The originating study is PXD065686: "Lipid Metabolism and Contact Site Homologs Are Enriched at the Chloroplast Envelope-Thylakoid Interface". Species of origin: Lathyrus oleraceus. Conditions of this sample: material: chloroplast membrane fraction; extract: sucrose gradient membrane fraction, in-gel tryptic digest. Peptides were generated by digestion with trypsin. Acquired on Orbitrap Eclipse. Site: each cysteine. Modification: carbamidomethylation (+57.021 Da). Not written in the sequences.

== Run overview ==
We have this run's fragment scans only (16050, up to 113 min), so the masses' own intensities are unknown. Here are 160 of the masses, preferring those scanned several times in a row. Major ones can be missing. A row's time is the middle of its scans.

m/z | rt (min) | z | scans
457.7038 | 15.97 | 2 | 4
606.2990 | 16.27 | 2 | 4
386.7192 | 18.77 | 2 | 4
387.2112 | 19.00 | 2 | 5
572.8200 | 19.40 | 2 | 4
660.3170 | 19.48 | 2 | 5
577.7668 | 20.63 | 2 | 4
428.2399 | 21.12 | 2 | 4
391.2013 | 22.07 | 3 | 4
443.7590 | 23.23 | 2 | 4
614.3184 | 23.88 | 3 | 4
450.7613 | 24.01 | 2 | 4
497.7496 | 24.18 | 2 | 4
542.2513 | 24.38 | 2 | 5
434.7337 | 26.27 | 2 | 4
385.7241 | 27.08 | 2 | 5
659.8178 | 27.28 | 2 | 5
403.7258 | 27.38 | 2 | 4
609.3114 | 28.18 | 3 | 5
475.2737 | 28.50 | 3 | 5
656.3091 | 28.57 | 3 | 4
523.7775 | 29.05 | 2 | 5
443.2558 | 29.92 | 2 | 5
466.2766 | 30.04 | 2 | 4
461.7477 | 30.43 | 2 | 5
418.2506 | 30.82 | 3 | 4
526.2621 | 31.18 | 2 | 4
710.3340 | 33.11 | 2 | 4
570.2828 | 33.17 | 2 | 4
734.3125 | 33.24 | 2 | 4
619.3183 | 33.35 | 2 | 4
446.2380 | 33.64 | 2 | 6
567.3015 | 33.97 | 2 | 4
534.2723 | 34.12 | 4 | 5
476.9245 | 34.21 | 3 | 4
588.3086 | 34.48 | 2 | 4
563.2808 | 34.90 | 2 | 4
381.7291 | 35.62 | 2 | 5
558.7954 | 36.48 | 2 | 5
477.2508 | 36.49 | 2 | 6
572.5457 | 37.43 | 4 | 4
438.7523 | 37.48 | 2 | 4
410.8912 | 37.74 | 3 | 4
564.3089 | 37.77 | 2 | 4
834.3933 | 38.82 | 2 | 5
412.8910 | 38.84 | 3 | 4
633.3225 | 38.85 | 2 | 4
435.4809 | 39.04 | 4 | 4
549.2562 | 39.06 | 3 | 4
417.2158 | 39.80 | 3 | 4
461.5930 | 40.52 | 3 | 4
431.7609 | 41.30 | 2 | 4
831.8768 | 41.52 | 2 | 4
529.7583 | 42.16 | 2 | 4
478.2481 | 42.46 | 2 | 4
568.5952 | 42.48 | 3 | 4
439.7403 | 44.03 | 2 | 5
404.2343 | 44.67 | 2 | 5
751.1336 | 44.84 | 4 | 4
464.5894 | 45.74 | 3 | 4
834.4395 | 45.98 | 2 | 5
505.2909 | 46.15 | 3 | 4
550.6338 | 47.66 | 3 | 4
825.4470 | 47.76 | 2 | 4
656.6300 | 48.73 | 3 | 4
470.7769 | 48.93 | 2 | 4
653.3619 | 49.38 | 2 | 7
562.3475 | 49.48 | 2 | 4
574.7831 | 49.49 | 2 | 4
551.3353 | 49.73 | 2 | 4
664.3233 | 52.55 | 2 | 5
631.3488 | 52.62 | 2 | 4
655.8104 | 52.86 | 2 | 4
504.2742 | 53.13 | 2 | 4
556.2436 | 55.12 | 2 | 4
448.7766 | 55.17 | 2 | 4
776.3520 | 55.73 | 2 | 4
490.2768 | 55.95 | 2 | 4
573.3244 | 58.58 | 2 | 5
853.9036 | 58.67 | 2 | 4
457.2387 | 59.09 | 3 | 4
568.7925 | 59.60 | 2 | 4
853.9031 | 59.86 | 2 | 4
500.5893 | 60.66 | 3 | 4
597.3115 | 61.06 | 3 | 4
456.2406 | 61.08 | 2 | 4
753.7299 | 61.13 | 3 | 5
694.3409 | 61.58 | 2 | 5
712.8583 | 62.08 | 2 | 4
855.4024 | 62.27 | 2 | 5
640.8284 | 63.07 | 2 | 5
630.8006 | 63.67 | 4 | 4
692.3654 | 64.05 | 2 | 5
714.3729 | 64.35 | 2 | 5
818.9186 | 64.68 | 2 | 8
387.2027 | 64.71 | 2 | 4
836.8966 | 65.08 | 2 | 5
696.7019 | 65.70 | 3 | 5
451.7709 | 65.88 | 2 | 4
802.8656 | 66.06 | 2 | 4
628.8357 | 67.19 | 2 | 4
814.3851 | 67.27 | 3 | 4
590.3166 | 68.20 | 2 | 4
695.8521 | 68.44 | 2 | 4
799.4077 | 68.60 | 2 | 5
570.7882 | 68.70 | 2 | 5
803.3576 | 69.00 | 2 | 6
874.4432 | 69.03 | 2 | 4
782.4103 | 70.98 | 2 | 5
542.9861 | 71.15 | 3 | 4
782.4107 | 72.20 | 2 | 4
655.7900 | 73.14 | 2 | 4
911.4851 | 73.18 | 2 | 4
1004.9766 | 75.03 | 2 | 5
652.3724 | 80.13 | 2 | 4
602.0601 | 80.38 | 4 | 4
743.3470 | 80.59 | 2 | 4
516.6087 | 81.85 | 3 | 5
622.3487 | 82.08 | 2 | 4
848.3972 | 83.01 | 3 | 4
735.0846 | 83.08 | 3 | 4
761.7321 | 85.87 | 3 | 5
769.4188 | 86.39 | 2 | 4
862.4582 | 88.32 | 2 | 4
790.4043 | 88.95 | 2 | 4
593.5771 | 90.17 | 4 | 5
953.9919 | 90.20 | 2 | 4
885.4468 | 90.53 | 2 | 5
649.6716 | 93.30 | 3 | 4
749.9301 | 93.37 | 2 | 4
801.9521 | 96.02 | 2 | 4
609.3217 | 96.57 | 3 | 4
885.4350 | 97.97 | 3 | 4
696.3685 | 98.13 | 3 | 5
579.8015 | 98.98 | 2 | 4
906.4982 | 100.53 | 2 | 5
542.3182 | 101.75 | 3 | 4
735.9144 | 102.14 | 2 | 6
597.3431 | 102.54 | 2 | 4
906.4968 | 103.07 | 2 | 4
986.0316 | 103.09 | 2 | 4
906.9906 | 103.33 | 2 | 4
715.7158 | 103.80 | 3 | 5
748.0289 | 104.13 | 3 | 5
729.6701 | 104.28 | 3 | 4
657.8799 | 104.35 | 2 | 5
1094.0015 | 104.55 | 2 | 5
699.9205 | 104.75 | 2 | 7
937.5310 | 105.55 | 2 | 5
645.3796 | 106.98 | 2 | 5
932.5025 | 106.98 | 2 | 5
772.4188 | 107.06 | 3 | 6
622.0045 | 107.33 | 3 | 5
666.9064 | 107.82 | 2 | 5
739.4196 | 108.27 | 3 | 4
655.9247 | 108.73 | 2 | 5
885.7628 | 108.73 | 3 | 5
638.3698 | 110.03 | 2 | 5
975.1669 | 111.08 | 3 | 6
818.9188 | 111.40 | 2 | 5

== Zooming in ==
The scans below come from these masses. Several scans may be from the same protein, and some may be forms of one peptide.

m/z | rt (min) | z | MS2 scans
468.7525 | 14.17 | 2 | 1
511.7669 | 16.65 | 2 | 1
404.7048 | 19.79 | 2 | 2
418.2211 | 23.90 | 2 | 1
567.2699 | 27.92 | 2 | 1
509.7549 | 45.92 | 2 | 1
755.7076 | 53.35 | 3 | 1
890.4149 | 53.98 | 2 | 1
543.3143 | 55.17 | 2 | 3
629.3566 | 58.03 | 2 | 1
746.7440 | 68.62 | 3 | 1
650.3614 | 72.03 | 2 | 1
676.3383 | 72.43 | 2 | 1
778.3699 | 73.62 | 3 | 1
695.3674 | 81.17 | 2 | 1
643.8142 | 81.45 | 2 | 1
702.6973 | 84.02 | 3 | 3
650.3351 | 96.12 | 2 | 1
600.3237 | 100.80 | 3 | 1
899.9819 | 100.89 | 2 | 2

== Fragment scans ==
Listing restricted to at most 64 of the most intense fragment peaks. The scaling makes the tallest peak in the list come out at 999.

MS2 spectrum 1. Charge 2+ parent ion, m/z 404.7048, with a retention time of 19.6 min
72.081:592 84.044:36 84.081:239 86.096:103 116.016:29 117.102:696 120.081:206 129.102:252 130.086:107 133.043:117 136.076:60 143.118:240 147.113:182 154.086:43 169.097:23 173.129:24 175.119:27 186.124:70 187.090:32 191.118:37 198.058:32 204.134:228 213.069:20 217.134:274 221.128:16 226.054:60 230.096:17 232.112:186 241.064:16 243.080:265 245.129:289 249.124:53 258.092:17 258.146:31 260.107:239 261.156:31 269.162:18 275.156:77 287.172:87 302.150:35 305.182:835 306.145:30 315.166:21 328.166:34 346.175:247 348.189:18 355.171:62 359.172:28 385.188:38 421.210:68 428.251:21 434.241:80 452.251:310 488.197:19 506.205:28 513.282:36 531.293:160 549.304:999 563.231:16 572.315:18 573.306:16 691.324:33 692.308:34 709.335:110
Marked peaks:
y5+	549.304
y3+	305.182
imm. V	72.081
y4+	452.251
int(PF)	245.129
int(PF-CO)	217.134
y1-H2O+	129.102
int(PFT)	346.175
imm. K-NH3	84.081
b2+	260.107
y2+	204.134
imm. F	120.081
a2+	232.112
y1+	147.113
y5-H2O+	531.293
imm. C(cam)	133.043
y6+	709.335
y1-NH3+	130.086
y3-H2O+	287.172
y4-H2O+	434.241
y5++	275.156
y2-H2O+	186.124
y6++	355.171
int(FT)	249.124
int(PFT-H2O)	328.166
y6-NH3+	692.308
y6-H2O+	691.324
int(FTG)	306.145
int(CPFT)	506.205
int(CP)	258.092
int(CP-CO)	230.096
int(FT-CO)	221.128
Ranking:
* VCPFTGK (0.99)

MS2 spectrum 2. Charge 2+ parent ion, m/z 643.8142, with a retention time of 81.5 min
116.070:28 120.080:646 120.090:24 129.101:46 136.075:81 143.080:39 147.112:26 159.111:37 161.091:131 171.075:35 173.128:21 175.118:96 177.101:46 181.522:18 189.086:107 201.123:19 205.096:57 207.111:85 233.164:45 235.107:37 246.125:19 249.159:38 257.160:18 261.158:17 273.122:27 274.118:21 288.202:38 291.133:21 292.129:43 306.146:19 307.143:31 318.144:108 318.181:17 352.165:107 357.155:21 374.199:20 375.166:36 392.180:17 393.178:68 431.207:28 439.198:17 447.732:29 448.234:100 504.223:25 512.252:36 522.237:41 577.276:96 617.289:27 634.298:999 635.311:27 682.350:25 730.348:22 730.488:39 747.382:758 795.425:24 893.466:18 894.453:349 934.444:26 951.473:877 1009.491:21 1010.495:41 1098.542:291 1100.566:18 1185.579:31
Marked peaks:
y5+	634.298
y8+	951.473
y6+	747.382
imm. F	120.080
y7+	894.453
y9+	1098.542
a2+	161.091
b3-H2O+	318.144
b2+	189.086
int(FGF)	352.165
y3+	448.234
y1+	175.118
y4+	577.276
int(SF-CO)	207.111
b4+	393.178
int(FG)	205.096
int(FG-CO)	177.101
int(FL-CO)	233.164
int(SFG)	292.129
b5-H2O+	522.237
y2+	288.202
int(SF)	235.107
b4-H2O+	375.166
b2-H2O+	171.075
y10+	1185.579
y7++	447.732
y3-NH3+	431.207
p-NH3++	635.311
y8-NH3+	934.444
y6-NH3+	730.348
int(SFG-H2O)	274.118
y6++	374.199
int(GFL)	318.181
int(SFGF)	439.198
int(FL)	261.158
Ranking:
* TSFGFLGECLR (0.99)

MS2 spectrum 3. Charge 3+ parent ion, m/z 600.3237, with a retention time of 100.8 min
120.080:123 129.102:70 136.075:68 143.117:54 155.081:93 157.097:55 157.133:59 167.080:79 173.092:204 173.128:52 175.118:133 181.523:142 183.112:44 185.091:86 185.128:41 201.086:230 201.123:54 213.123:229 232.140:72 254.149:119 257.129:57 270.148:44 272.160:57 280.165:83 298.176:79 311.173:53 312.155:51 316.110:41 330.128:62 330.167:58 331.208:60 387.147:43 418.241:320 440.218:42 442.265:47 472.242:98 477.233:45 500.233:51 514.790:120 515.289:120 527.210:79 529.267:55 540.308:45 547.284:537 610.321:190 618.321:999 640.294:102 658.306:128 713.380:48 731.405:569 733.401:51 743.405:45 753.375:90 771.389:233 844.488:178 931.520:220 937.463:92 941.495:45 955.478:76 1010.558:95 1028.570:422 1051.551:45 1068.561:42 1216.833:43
Marked peaks:
y6+	618.321
y7+	731.405
y5+	547.284
y10+	1028.570
y4+	418.241
b8+	771.389
b2+	201.086
y9+	931.520
a2+	173.092
y8+	844.488
y1+	175.118
b7+	658.306
y10++ M+1	515.289
y10++	514.790
int(ISA-H2O)	254.149
b7-H2O+	640.294
a5+	472.242
y10-H2O+	1010.558
b10-H2O+	937.463
b8-H2O+	753.375
int(PS)	185.091
int(LPS-H2O)	280.165
int(LPS)	298.176
int(PS-H2O)	167.080
b10+	955.478
y2+	232.140
int(VG-CO)	129.102
b3+	330.128
y3+	331.208
int(AL-CO)	157.133
int(ISA)	272.160
y5-H2O+	529.267
int(VG)	157.097
int(IS)	201.123
int(IS-CO)	173.128
b5+	500.233
int(IS-H2O)	183.112
b4+	387.147
b11+	1068.561
int(AL)	185.128
Ranking:
* AEEGISALPSILAESVGR (0.99)

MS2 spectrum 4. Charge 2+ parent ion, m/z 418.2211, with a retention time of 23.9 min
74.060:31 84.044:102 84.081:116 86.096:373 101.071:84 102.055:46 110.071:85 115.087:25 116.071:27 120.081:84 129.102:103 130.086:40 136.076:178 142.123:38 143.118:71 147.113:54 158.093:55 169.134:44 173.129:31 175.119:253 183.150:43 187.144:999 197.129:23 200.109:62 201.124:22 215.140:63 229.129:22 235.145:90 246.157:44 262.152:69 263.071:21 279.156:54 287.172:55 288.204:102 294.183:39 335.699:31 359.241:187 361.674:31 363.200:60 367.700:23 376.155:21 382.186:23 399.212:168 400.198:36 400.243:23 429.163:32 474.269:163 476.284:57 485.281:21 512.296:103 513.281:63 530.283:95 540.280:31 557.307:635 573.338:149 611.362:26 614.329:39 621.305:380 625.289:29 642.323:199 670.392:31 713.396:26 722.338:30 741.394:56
Marked peaks:
a2+	187.144
y5-CH4SO+	557.307
y5+	621.305
imm. L/I	86.096
y1+	175.119
y3+	359.241
y4+	474.269
b2+	215.140
y1-NH3+	158.093
y2+	246.157
a1+	74.060
y6-CH4SO+	670.392
y6-CH4SO++	335.699
y6++	367.700
b2-H2O+	197.129
y2-NH3+	229.129
int(M[Oxidation]D)	263.071
int(IM[Oxidation]D)	376.155
Ranking:
* TIM[Oxidation]DLAR (0.99)

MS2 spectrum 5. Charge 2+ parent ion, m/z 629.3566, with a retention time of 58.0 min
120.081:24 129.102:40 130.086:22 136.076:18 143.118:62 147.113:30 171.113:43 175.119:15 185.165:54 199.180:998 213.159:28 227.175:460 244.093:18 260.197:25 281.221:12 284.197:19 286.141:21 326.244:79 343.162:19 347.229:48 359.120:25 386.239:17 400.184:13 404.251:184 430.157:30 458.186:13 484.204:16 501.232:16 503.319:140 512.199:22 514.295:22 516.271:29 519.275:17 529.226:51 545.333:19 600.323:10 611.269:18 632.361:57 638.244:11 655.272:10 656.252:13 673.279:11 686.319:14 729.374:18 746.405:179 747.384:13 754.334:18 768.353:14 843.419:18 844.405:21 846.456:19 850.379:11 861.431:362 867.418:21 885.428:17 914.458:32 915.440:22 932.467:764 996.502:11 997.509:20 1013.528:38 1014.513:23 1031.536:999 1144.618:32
Marked peaks:
y10+	1031.536
a2+	199.180
y9+	932.467
b2+	227.175
y8+	861.431
y4+	404.251
y7+	746.405
y5+	503.319
b3+	326.244
int(VA-CO)	143.118
y6+	632.361
int(IV-CO)	185.165
y3+	347.229
int(VA)	171.113
y1-H2O+	129.102
y10-H2O+	1013.528
y9-H2O+	914.458
y11+	1144.618
int(ADNE)	430.157
y1+	147.113
y10++	516.271
int(IV)	213.159
int(DNE)	359.120
y2+	260.197
y10-NH3+	1014.513
y9-NH3+	915.440
y1-NH3+	130.086
y8-NH3+	844.405
int(VAD)	286.141
int(IVA)	284.197
int(NEV)	343.162
int(NE)	244.093
y7-NH3+	729.374
y8-H2O+	843.419
y4-H2O+	386.239
int(VADN)	400.184
int(DNEV)	458.186
Ranking:
* LIVADNEVGSLK (0.99)

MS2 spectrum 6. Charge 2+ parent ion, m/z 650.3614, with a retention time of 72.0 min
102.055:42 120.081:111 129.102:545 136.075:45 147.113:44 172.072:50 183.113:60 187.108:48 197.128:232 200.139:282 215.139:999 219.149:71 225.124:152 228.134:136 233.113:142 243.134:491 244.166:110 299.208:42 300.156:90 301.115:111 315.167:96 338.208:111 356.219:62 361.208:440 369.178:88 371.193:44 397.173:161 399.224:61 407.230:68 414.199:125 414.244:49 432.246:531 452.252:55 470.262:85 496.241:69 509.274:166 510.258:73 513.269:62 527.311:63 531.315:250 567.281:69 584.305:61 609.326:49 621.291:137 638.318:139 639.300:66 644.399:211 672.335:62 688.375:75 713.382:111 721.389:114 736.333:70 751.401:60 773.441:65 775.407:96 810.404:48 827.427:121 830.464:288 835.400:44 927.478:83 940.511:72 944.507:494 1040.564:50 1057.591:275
Marked peaks:
a2+	215.139
y4+	432.246
y9+	944.507
b2+	243.134
y3+	361.208
y8+	830.464
int(AK)	200.139
y10+	1057.591
y5+	531.315
y6+	644.399
b5-H2O+	509.274
b2-H2O+	225.124
y2+	233.113
b6-H2O+	638.318
int(LN)	228.134
int(LNGE)	414.199
int(NGE)	301.115
b3-H2O+	338.208
int(AKD)	315.167
int(GEL)	300.156
b4+	470.262
y9-NH3+	927.478
b5-NH3+	510.258
b6-NH3+	639.300
y7+	773.441
b3+	356.219
int(GELV)	399.224
b7-H2O+	751.401
b4-H2O+	452.252
int(NG)	172.072
y10-NH3+	1040.564
int(VAK)	299.208
a1+	102.055
Ranking:
* ELLNGELVAKDV (0.99)

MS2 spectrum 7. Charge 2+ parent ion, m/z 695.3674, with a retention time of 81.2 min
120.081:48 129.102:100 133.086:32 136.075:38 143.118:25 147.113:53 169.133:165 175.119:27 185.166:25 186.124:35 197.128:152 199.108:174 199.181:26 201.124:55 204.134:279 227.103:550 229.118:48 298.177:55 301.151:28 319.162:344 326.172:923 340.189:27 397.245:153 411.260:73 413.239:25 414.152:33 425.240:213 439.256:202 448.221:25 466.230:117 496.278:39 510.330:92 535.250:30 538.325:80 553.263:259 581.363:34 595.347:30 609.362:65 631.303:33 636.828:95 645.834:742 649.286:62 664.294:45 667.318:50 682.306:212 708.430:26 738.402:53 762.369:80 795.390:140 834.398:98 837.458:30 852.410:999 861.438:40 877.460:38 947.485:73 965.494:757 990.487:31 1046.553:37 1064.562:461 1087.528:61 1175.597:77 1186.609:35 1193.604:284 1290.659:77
Marked peaks: none made
Ranking: no confident match

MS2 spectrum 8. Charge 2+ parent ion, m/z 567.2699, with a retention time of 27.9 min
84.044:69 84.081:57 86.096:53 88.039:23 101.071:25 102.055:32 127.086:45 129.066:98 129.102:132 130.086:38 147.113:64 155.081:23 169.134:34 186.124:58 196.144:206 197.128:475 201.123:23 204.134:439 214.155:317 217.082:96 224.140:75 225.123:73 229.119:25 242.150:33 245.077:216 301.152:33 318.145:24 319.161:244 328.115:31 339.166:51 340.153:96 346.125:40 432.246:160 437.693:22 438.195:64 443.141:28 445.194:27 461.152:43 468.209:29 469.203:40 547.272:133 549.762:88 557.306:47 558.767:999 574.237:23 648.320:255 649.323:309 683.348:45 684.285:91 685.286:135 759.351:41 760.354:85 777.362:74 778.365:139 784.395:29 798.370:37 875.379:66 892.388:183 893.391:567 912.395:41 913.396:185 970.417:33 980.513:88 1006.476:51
Marked peaks:
y2+	204.134
a2+	214.155
y6+	648.320
y3+	319.161
int(DE)	245.077
y8+	892.388
y4+	432.246
y5+	547.272
y1-H2O+	129.102
int(TD)	217.082
b3-NH3+	340.153
b6-H2O+	684.285
b2-H2O+	224.140
y7+	777.362
b2-NH3+	225.123
imm. E-H2O	84.044
y1+	147.113
y2-H2O+	186.124
imm. K-NH3	84.081
imm. L/I	86.096
b3-H2O+	339.166
int(DETD)	461.152
b8-H2O+	912.395
y7-H2O+	759.351
int(DET)	346.125
y1-NH3+	130.086
b2+	242.150
y3-H2O+	301.152
imm. E	102.055
int(DET-H2O)	328.115
b4-H2O+	468.209
int(TDLD)	445.194
a1+	101.071
int(ID)	229.119
int(ID-CO)	201.123
imm. D	88.039
y8-H2O++	437.693
Ranking:
* QIDETDLDGK (0.99)

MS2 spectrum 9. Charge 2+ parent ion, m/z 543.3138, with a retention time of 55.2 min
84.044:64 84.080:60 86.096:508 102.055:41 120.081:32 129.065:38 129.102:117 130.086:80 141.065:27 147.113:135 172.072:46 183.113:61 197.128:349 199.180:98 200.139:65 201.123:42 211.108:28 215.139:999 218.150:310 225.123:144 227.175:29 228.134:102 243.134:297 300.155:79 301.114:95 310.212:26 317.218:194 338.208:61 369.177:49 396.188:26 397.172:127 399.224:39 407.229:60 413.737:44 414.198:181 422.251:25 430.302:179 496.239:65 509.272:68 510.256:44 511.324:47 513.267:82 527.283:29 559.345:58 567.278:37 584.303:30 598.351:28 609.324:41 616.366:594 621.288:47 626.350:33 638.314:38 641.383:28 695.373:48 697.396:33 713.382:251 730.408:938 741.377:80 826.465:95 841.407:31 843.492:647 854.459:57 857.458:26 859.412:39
Against scan 6, this peptide measures about 214.10 Da lighter. Recurring here: scan 6's b2+. Moved by the same mass: that scan's y3+ to 147.113 (y1+ here), y4+ to 218.150 (y2+ here), y5+ to 317.218 (y3+ here), y6+ to 430.302 (y4+ here), y7+ to 559.345 (y5+ here).
Marked peaks:
a2+	215.139
y7+	730.408
y8+	843.492
y6+	616.366
imm. L/I	86.096
y2+	218.150
b2+	243.134
y7-NH3+	713.382
y3+	317.218
int(LNGE)	414.198
y4+	430.302
b2-H2O+	225.123
y1+	147.113
y1-H2O+	129.102
int(LN)	228.134
int(LL-CO)	199.180
int(NGE)	301.114
y8-NH3+	826.465
y1-NH3+	130.086
int(GEL)	300.155
b5-H2O+	509.272
y2-H2O+	200.139
imm. E-H2O	84.044
b3-H2O+	338.208
imm. K-NH3	84.080
y5+	559.345
int(NG)	172.072
y8-NH3++	413.737
b5-NH3+	510.256
y2-NH3+	201.123
a1+	102.055
int(GELV)	399.224
b6-H2O+	638.314
b5+	527.283
int(LL)	227.175
y6-H2O+	598.351
y8++	422.251
Ranking:
* ELLNGELVAK (0.99)

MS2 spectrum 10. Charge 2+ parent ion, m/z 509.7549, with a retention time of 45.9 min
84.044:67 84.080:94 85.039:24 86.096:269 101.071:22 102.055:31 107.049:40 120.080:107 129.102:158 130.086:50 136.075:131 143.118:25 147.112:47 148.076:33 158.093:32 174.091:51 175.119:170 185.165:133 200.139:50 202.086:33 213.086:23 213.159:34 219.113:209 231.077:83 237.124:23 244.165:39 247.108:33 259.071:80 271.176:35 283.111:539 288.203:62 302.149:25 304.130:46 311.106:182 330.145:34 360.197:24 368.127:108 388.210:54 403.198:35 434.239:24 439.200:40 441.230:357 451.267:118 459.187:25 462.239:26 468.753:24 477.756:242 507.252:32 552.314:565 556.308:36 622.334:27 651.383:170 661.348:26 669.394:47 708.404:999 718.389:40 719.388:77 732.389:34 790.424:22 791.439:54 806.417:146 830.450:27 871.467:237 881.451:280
Marked peaks:
y6+	708.404
y4+	552.314
a2+	283.111
imm. L/I	86.096
p-CH4SO++	477.756
y7+	871.467
b2+	311.106
y1+	175.119
y5+	651.383
imm. Y	136.075
y3+	451.267
b3+	368.127
y2+	288.203
b3-CH4SO+	304.130
y2-NH3+	271.176
b4-CH4SO+	403.198
b2-CH4SO+	247.108
y1-NH3+	158.093
y3-NH3+	434.239
Ranking:
* M[Oxidation]YGVTYLR (0.99)

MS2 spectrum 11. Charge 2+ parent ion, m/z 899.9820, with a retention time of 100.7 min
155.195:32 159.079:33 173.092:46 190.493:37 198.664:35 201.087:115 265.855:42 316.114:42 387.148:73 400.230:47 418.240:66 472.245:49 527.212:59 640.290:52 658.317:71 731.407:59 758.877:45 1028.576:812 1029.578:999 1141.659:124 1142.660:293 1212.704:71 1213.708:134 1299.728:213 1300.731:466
Same neutral mass as scan 3, at another charge and at about the same time. The peaks in common include scan 3's b2+, b4+, b7+, y4+, y7+ and y10+.
Marked peaks:
y10+ M+1	1029.578
y10+	1028.576
y13+	1299.728
y11+	1141.659
b2+	201.087
b4+	387.148
b7+	658.317
y12+	1212.704
y4+	418.240
y7+	731.407
b7-H2O+	640.290
y4-H2O+	400.230
a2+	173.092
int(EEG)	316.114
Ranking:
* AEEGISALPSILAESVGR (0.90)

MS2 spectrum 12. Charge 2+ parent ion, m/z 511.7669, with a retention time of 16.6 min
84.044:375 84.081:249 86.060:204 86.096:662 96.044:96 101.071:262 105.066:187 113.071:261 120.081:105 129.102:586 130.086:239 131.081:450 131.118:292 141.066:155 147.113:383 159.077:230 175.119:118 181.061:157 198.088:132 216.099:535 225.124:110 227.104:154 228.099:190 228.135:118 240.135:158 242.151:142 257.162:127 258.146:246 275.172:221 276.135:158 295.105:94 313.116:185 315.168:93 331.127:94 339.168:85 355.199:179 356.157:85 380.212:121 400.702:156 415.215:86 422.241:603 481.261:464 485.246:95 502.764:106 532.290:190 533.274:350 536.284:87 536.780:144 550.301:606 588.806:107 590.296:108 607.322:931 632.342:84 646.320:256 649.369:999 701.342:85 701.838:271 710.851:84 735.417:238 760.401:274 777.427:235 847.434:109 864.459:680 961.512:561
Marked peaks:
y5+	649.369
y7+	864.459
y4+	550.301
y3+	422.241
y1-H2O+	129.102
a2+	131.081
y1+	147.113
imm. Q-NH3	84.044
y4-NH3+	533.274
y6-NH3+	760.401
imm. Q	101.071
imm. K-NH3	84.081
y2-NH3+	258.146
y1-NH3+	130.086
y6+	777.427
b2+	159.077
y2+	275.172
y4-H2O+	532.290
b3-H2O+	228.099
b2-H2O+	141.066
y2-H2O+	257.162
y7-NH3+	847.434
p-H2O++	502.764
imm. F	120.081
int(SQV)	315.168
b4-H2O+	356.157
y5-NH3+	632.342
Ranking:
* GTSQVQFQK (0.99)

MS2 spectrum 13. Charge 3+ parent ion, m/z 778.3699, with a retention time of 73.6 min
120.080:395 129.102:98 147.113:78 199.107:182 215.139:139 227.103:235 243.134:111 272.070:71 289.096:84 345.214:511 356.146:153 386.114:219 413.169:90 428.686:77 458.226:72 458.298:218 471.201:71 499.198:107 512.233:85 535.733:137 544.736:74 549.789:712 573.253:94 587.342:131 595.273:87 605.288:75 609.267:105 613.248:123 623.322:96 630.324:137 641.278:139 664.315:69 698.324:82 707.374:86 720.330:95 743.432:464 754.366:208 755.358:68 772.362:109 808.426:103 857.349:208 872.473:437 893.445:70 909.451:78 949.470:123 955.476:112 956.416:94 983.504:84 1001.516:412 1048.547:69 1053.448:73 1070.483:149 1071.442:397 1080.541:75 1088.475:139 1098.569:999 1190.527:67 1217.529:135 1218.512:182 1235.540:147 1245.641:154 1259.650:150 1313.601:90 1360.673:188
Marked peaks:
y10+	1098.569
y10++	549.789
y3+	345.214
y7+	743.432
y8+	872.473
y9+	1001.516
b9-NH3+	1071.442
imm. F	120.080
int(PE)	227.103
b3-NH3+	386.114
y4+	458.298
b7-NH3+	857.349
y12+	1360.673
int(PT)	199.107
b10-NH3+	1218.512
y11+	1245.641
int(PEE)	356.146
b10+	1235.540
b9+	1088.475
int(PEEGVE)	641.278
int(EL-CO)	215.139
b9-H2O++	535.733
b10-H2O+	1217.529
y5+	587.342
int(EL)	243.134
p-H2O+++	772.362
b4-NH3+	499.198
b10-H2O++	609.267
y1-H2O+	129.102
y11++	623.322
b8-NH3+	956.416
int(PEEG)	413.169
int(PEEGV)	512.233
b2+	289.096
y9-H2O+	983.504
y1+	147.113
y16++	909.451
b7-H2O++	428.686
b9++	544.736
int(DKDV)	458.226
b2-NH3+	272.070
Ranking:
* QCNLDKDVDFPEEGVELPTK (0.99)

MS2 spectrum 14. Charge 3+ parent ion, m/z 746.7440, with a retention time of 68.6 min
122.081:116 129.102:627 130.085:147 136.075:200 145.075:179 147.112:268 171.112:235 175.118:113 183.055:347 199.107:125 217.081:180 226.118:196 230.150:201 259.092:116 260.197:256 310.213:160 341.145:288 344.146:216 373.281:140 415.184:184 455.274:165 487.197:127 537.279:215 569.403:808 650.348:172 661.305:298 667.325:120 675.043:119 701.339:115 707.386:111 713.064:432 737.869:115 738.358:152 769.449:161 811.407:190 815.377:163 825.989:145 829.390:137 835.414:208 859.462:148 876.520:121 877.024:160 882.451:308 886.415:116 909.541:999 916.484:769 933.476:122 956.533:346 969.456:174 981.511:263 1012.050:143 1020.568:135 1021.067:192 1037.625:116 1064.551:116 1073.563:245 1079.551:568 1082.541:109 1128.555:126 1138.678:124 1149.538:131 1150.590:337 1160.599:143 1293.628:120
Marked peaks:
y8+	909.541
y5+	569.403
y1-H2O+	129.102
y19+++	713.064
y17++	956.533
int(PQD)	341.145
y1+	147.112
b18-NH3++	981.511
y2+	260.197
a2+	171.112
b15++	835.414
int(TK)	230.150
int(PQ)	226.118
y18++ M+1	1021.067
b9-H2O+	969.456
int(PQDPVL)	650.348
y8++	455.274
y14++	769.449
int(PVL)	310.213
y16++ M+1	877.024
y1-NH3+	130.085
y15++	825.989
y18-NH3++	1012.050
y3+	373.281
b7+	829.390
y18++	1020.568
b4+	487.197
b2+	199.107
y10+	1138.678
b17++	933.476
y16++	876.520
b8+	886.415
y9+	1037.625
b6+	701.339
b10-H2O+	1082.541
Ranking:
* TPQCTLQGTLTKPQDPVLIK (0.99)

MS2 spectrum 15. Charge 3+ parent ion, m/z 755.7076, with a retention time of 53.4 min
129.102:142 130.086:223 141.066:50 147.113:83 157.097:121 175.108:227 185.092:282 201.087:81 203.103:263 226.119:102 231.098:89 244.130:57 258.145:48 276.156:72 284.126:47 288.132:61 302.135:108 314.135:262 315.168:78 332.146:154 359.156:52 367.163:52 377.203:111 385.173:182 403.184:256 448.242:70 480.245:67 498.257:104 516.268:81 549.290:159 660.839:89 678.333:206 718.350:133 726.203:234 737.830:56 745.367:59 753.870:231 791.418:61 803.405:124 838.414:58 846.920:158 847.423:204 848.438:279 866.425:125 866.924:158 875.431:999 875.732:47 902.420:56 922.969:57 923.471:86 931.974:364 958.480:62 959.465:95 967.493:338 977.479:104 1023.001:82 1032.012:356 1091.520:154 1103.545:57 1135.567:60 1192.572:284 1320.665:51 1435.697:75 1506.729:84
Marked peaks:
y17++	875.431
y18++	931.974
y20++	1032.012
y19++	967.493
y11+	1192.572
b2-H2O+	185.092
y8+	848.438
b2+	203.103
b3-H2O+	314.135
b4+	403.184
y14++	753.870
a2+	175.108
y1-NH3+	130.086
y6+	678.333
y16++ M+1	847.423
b4-H2O+	385.173
y5+	549.290
y16++	846.920
y17-NH3++	866.924
b3+	332.146
y10+	1091.520
y1-H2O+	129.102
y13++	718.350
y17-H2O++	866.425
y15++	803.405
y3+	377.203
int(TEA)	302.135
b5-H2O+	498.257
y9+	977.479
y9-H2O+	959.465
int(TE)	231.098
y12++	660.839
y18-H2O++ M+1	923.471
y14+	1506.729
y1+	147.113
y20-H2O++	1023.001
int(EA)	201.087
b5+	516.268
int(ADK)	315.168
y13+	1435.697
y2+	276.156
y4+	448.242
y19-H2O++	958.480
y7+	791.418
y16-NH3++	838.414
int(DK)	244.130
y18-H2O++	922.969
y12+	1320.665
y2-H2O+	258.145
int(TEA-H2O)	284.126
Ranking:
* TTEALGSVADKTNEGIETATEK (0.99)

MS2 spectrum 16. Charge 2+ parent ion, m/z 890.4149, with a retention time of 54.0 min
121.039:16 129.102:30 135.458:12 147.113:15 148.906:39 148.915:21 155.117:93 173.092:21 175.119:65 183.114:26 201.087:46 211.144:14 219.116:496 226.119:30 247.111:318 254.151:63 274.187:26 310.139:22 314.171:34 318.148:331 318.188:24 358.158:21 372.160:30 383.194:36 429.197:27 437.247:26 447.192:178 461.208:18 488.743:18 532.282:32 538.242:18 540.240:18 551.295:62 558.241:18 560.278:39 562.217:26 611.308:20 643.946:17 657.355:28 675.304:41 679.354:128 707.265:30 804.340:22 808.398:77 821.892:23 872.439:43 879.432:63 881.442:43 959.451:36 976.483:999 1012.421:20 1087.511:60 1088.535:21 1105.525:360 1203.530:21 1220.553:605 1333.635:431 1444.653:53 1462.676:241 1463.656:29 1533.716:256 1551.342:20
Marked peaks:
y8+	976.483
y10+	1220.553
a2+	219.116
y11+	1333.635
y9+	1105.525
b3+	318.148
b2+	247.111
y13+	1533.716
y12+	1462.676
b4+	447.192
y5+	679.354
y6+	808.398
y1+	175.119
y7+	879.432
b3-CH4SO+	254.151
y4+	551.295
y9-H2O+	1087.511
y12-H2O+	1444.653
int(AE)	201.087
b6+	675.304
b5+	560.278
b4-CH4SO+	383.194
y8-NH3+	959.451
int(AEL)	314.171
a5+	532.282
int(AELD)	429.197
y2+	274.187
b2-CH4SO+	183.114
y3+	437.247
b7+	804.340
int(ELD)	358.158
y10-NH3+	1203.530
int(AE-CO)	173.092
y8++	488.743
int(PAEQN)	540.240
Ranking:
* M[Oxidation]VAELDEPAEQNYVR (0.99)

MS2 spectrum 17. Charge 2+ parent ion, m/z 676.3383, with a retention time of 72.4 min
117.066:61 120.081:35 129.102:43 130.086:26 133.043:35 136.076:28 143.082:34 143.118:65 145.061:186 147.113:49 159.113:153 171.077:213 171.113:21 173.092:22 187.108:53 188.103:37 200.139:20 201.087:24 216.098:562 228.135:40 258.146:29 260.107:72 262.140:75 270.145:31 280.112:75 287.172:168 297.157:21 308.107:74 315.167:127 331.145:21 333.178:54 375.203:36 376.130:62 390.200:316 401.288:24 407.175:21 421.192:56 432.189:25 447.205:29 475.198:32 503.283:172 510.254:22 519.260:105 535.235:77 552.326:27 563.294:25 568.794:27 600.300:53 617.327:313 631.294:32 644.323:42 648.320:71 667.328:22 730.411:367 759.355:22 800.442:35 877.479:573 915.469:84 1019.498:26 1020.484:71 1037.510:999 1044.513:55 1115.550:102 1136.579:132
Marked peaks:
y9+	1037.510
y8+	877.479
b3+	216.098
y7+	730.411
y4+	390.200
y6+	617.327
b2+	145.061
y5+	503.283
a4+	287.172
y10+	1136.579
b4+	315.167
y9++	519.260
int(CFLN)	535.235
int(CF-CO)	280.112
y2+	262.140
int(CF)	308.107
int(VC)	260.107
y9-NH3+	1020.484
int(AV-CO)	143.118
a2+	117.066
int(CFL)	421.192
y3+	333.178
y6-NH3+	600.300
y1+	147.113
y1-H2O+	129.102
int(LN)	228.135
a3+	188.103
int(FLN)	375.203
imm. F	120.081
imm. C(cam)	133.043
b5+	475.198
a5+	447.205
y10++	568.794
b10+	1019.498
y1-NH3+	130.086
y9-H2O++	510.254
p-H2O++	667.328
int(VCF)	407.175
b4-H2O+	297.157
int(AV)	171.113
int(AVC)	331.145
int(LN-CO)	200.139
Ranking:
* SGAVCFLNIGADK (0.99)

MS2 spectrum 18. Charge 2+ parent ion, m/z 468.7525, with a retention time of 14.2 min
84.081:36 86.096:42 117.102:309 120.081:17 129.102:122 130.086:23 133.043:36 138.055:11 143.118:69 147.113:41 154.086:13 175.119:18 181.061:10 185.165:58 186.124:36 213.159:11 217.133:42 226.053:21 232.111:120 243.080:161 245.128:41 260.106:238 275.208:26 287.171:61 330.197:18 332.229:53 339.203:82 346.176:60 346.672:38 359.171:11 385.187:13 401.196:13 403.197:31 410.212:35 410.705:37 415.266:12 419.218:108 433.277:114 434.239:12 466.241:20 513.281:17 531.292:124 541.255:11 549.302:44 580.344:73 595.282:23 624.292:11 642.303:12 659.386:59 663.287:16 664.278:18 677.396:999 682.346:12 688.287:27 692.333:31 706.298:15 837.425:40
Against scan 1, the neutral mass is about 128.10 Da heavier. The peaks in common include scan 1's b2+ and y1+. Shifted by that mass, divided by the ion's charge: scan 1's y2+ to 332.229 (y3+ here), y3+ to 433.277 (y4+ here), y4+ to 580.344 (y5+ here), y5+ to 677.396 (y6+ here), y5++ to 339.203 (y6++ here).
Marked peaks:
y6+	677.396
b2+	260.106
int(PFTGK)	531.292
y1-H2O+	129.102
a2+	232.111
y4+	433.277
y7++	419.218
y6++	339.203
y5+	580.344
int(TGK)	287.171
int(PFT)	346.176
y6-H2O+	659.386
y3+	332.229
int(PF-CO)	217.133
y1+	147.113
int(PF)	245.128
y7+	837.425
y7-NH3++	410.705
int(GK)	186.124
imm. K-NH3	84.081
imm. C(cam)	133.043
y7-H2O++	410.212
int(PFTG)	403.197
y2+	275.208
y1-NH3+	130.086
y6-H2O++	330.197
imm. F	120.081
y4-H2O+	415.266
int(FTGK)	434.239
Ranking:
* VCPFTGKK (0.99)

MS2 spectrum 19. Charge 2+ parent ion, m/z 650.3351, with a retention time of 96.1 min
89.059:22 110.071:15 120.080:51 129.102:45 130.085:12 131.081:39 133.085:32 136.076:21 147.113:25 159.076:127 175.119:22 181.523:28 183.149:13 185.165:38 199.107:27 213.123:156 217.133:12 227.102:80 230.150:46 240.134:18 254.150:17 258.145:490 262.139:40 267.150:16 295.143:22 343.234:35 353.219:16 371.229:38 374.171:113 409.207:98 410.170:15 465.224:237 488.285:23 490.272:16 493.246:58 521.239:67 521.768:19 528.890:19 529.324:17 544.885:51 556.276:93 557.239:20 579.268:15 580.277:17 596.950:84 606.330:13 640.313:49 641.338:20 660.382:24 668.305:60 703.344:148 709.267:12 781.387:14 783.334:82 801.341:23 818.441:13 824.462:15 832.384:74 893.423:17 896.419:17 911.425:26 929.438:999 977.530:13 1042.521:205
Marked peaks:
y7+	929.438
b3+	258.145
y7++	465.224
y8+	1042.521
y5+	703.344
b2+	159.076
int(PEF)	374.171
y3+	409.207
y4+	556.276
int(PEFFFD)	783.334
int(PE)	227.102
y6+	832.384
int(PEFF)	521.239
int(PEFFF)	668.305
imm. F	120.080
a3+	230.150
y1-H2O+	129.102
y2+	262.139
a2+	131.081
b4+	371.229
a4+	343.234
int(PE-CO)	199.107
y7-H2O+	911.425
y1+	147.113
int(FF)	295.143
int(FFFD)	557.239
y8++	521.768
b3-H2O+	240.134
int(FF-CO)	267.150
b4-H2O+	353.219
int(FFD)	410.170
y1-NH3+	130.085
Ranking:
* TGVLPEFFFDK (0.99)

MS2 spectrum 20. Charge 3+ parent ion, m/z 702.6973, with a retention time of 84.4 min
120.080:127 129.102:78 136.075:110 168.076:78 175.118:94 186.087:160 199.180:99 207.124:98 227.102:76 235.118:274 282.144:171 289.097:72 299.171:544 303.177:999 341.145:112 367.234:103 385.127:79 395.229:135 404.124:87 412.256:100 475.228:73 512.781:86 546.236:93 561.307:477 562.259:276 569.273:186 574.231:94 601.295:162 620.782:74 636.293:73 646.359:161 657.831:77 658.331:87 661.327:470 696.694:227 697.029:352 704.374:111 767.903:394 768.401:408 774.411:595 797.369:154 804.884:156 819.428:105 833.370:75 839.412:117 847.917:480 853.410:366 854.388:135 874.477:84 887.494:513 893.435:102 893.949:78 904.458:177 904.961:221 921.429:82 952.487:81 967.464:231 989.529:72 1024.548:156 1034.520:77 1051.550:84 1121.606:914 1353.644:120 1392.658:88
Marked peaks:
y2+	303.177
y10+	1121.606
y7+	774.411
b3+	299.171
y8+	887.494
y16++	847.917
y10++	561.307
y6+	661.327
y15++ M+1	768.401
y15++	767.903
p-H2O+++ M+1	697.029
y5+	562.259
int(PH)	235.118
b10-H2O+	967.464
p-H2O+++	696.694
y17++ M+1	904.961
y17++	904.458
b3-NH3+	282.144
b12-H2O++	601.295
y12++	646.359
b2+	186.087
y9+	1024.548
b8-H2O+	797.369
b4-NH3+	395.229
b9-H2O+	854.388
b4+	412.256
int(PH-CO)	207.124
y1+	175.118
b13-NH3++	658.331
int(CGAD)	404.124
y9++	512.781
y18-NH3++	952.487
b2-H2O+	168.076
b18-NH3++	893.949
b13-H2O++	657.831
y4+	475.228
int(CGA)	289.097
Ranking:
* QGLLCGADGLPHLIVSGDQR (0.99)

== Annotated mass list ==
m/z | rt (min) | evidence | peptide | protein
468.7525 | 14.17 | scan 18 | VCPFTGKK | Large ribosomal subunit protein bL28c (A0A9D4W7A5)
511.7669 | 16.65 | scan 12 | GTSQVQFQK | Chloroplast lumen common family protein (A0A9D4WP59)
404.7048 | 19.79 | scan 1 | VCPFTGK | Large ribosomal subunit protein bL28c (A0A9D4W7A5)
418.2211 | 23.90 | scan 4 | TIM[Oxidation]DLAR | DUF2470 domain-containing protein (A0A9D4ZZY9)
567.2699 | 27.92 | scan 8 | QIDETDLDGK | superoxide dismutase (A0A9D5A6Q2)
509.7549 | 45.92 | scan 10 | M[Oxidation]YGVTYLR | Beta-amylase (A0A9D5AMU4)
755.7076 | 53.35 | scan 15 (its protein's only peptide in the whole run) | TTEALGSVADKTNEGIETATEK | Uncharacterized protein (A0A9D5H0J3) (rests on one peptide)
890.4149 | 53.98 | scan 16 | M[Oxidation]VAELDEPAEQNYVR | magnesium chelatase (A0A9D4W9D3)
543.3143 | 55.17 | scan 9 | ELLNGELVAK | Photosystem I reaction center subunit III (A0A9D5BNZ7)
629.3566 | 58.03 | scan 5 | LIVADNEVGSLK | magnesium chelatase (A0A9D4W9D3)
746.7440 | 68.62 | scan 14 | TPQCTLQGTLTKPQDPVLIK | DUF2470 domain-containing protein (A0A9D4ZZY9)
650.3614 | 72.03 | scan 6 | ELLNGELVAKDV | Photosystem I reaction center subunit III (A0A9D5BNZ7)
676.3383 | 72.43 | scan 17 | SGAVCFLNIGADK | Protein clt2 (A0A9D5ADW5)
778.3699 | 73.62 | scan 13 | QCNLDKDVDFPEEGVELPTK | magnesium chelatase (A0A9D4W9D3)
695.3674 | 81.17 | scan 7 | unknown | -
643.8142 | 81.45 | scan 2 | TSFGFLGECLR | magnesium chelatase (A0A9D4W9D3)
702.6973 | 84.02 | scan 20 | QGLLCGADGLPHLIVSGDQR | Photosystem I reaction center subunit III (A0A9D5BNZ7)
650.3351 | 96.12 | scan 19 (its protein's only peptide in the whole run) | TGVLPEFFFDK | Flavin-containing monooxygenase (A0A9D4YMF6) (rests on one peptide)
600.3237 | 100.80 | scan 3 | AEEGISALPSILAESVGR | magnesium chelatase (A0A9D4W9D3)
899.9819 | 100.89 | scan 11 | AEEGISALPSILAESVGR | magnesium chelatase (A0A9D4W9D3)

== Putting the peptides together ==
- Scans 1 and 18: 2 peptides of Large ribosomal subunit protein bL28c (KIW84_063292, A0A9D4W7A5). These scans cover residues 72-79 of its 146 residues.
- Scans 2, 3, 5, 11, 13 and 16: 5 peptides of magnesium chelatase (KIW84_062817, A0A9D4W9D3). These scans cover residues 770-789, 839-856, 939-961 and 1109-1123 of its 1383 residues.
- Scans 4 and 14: 2 peptides of DUF2470 domain-containing protein (KIW84_076826, A0A9D4ZZY9). These scans cover residues 64-70 and 132-151 of its 312 residues.
- Scans 6, 9 and 20: 3 peptides of Photosystem I reaction center subunit III (KIW84_014646, A0A9D5BNZ7). These scans cover residues 162-181 and 246-257 of its 257 residues.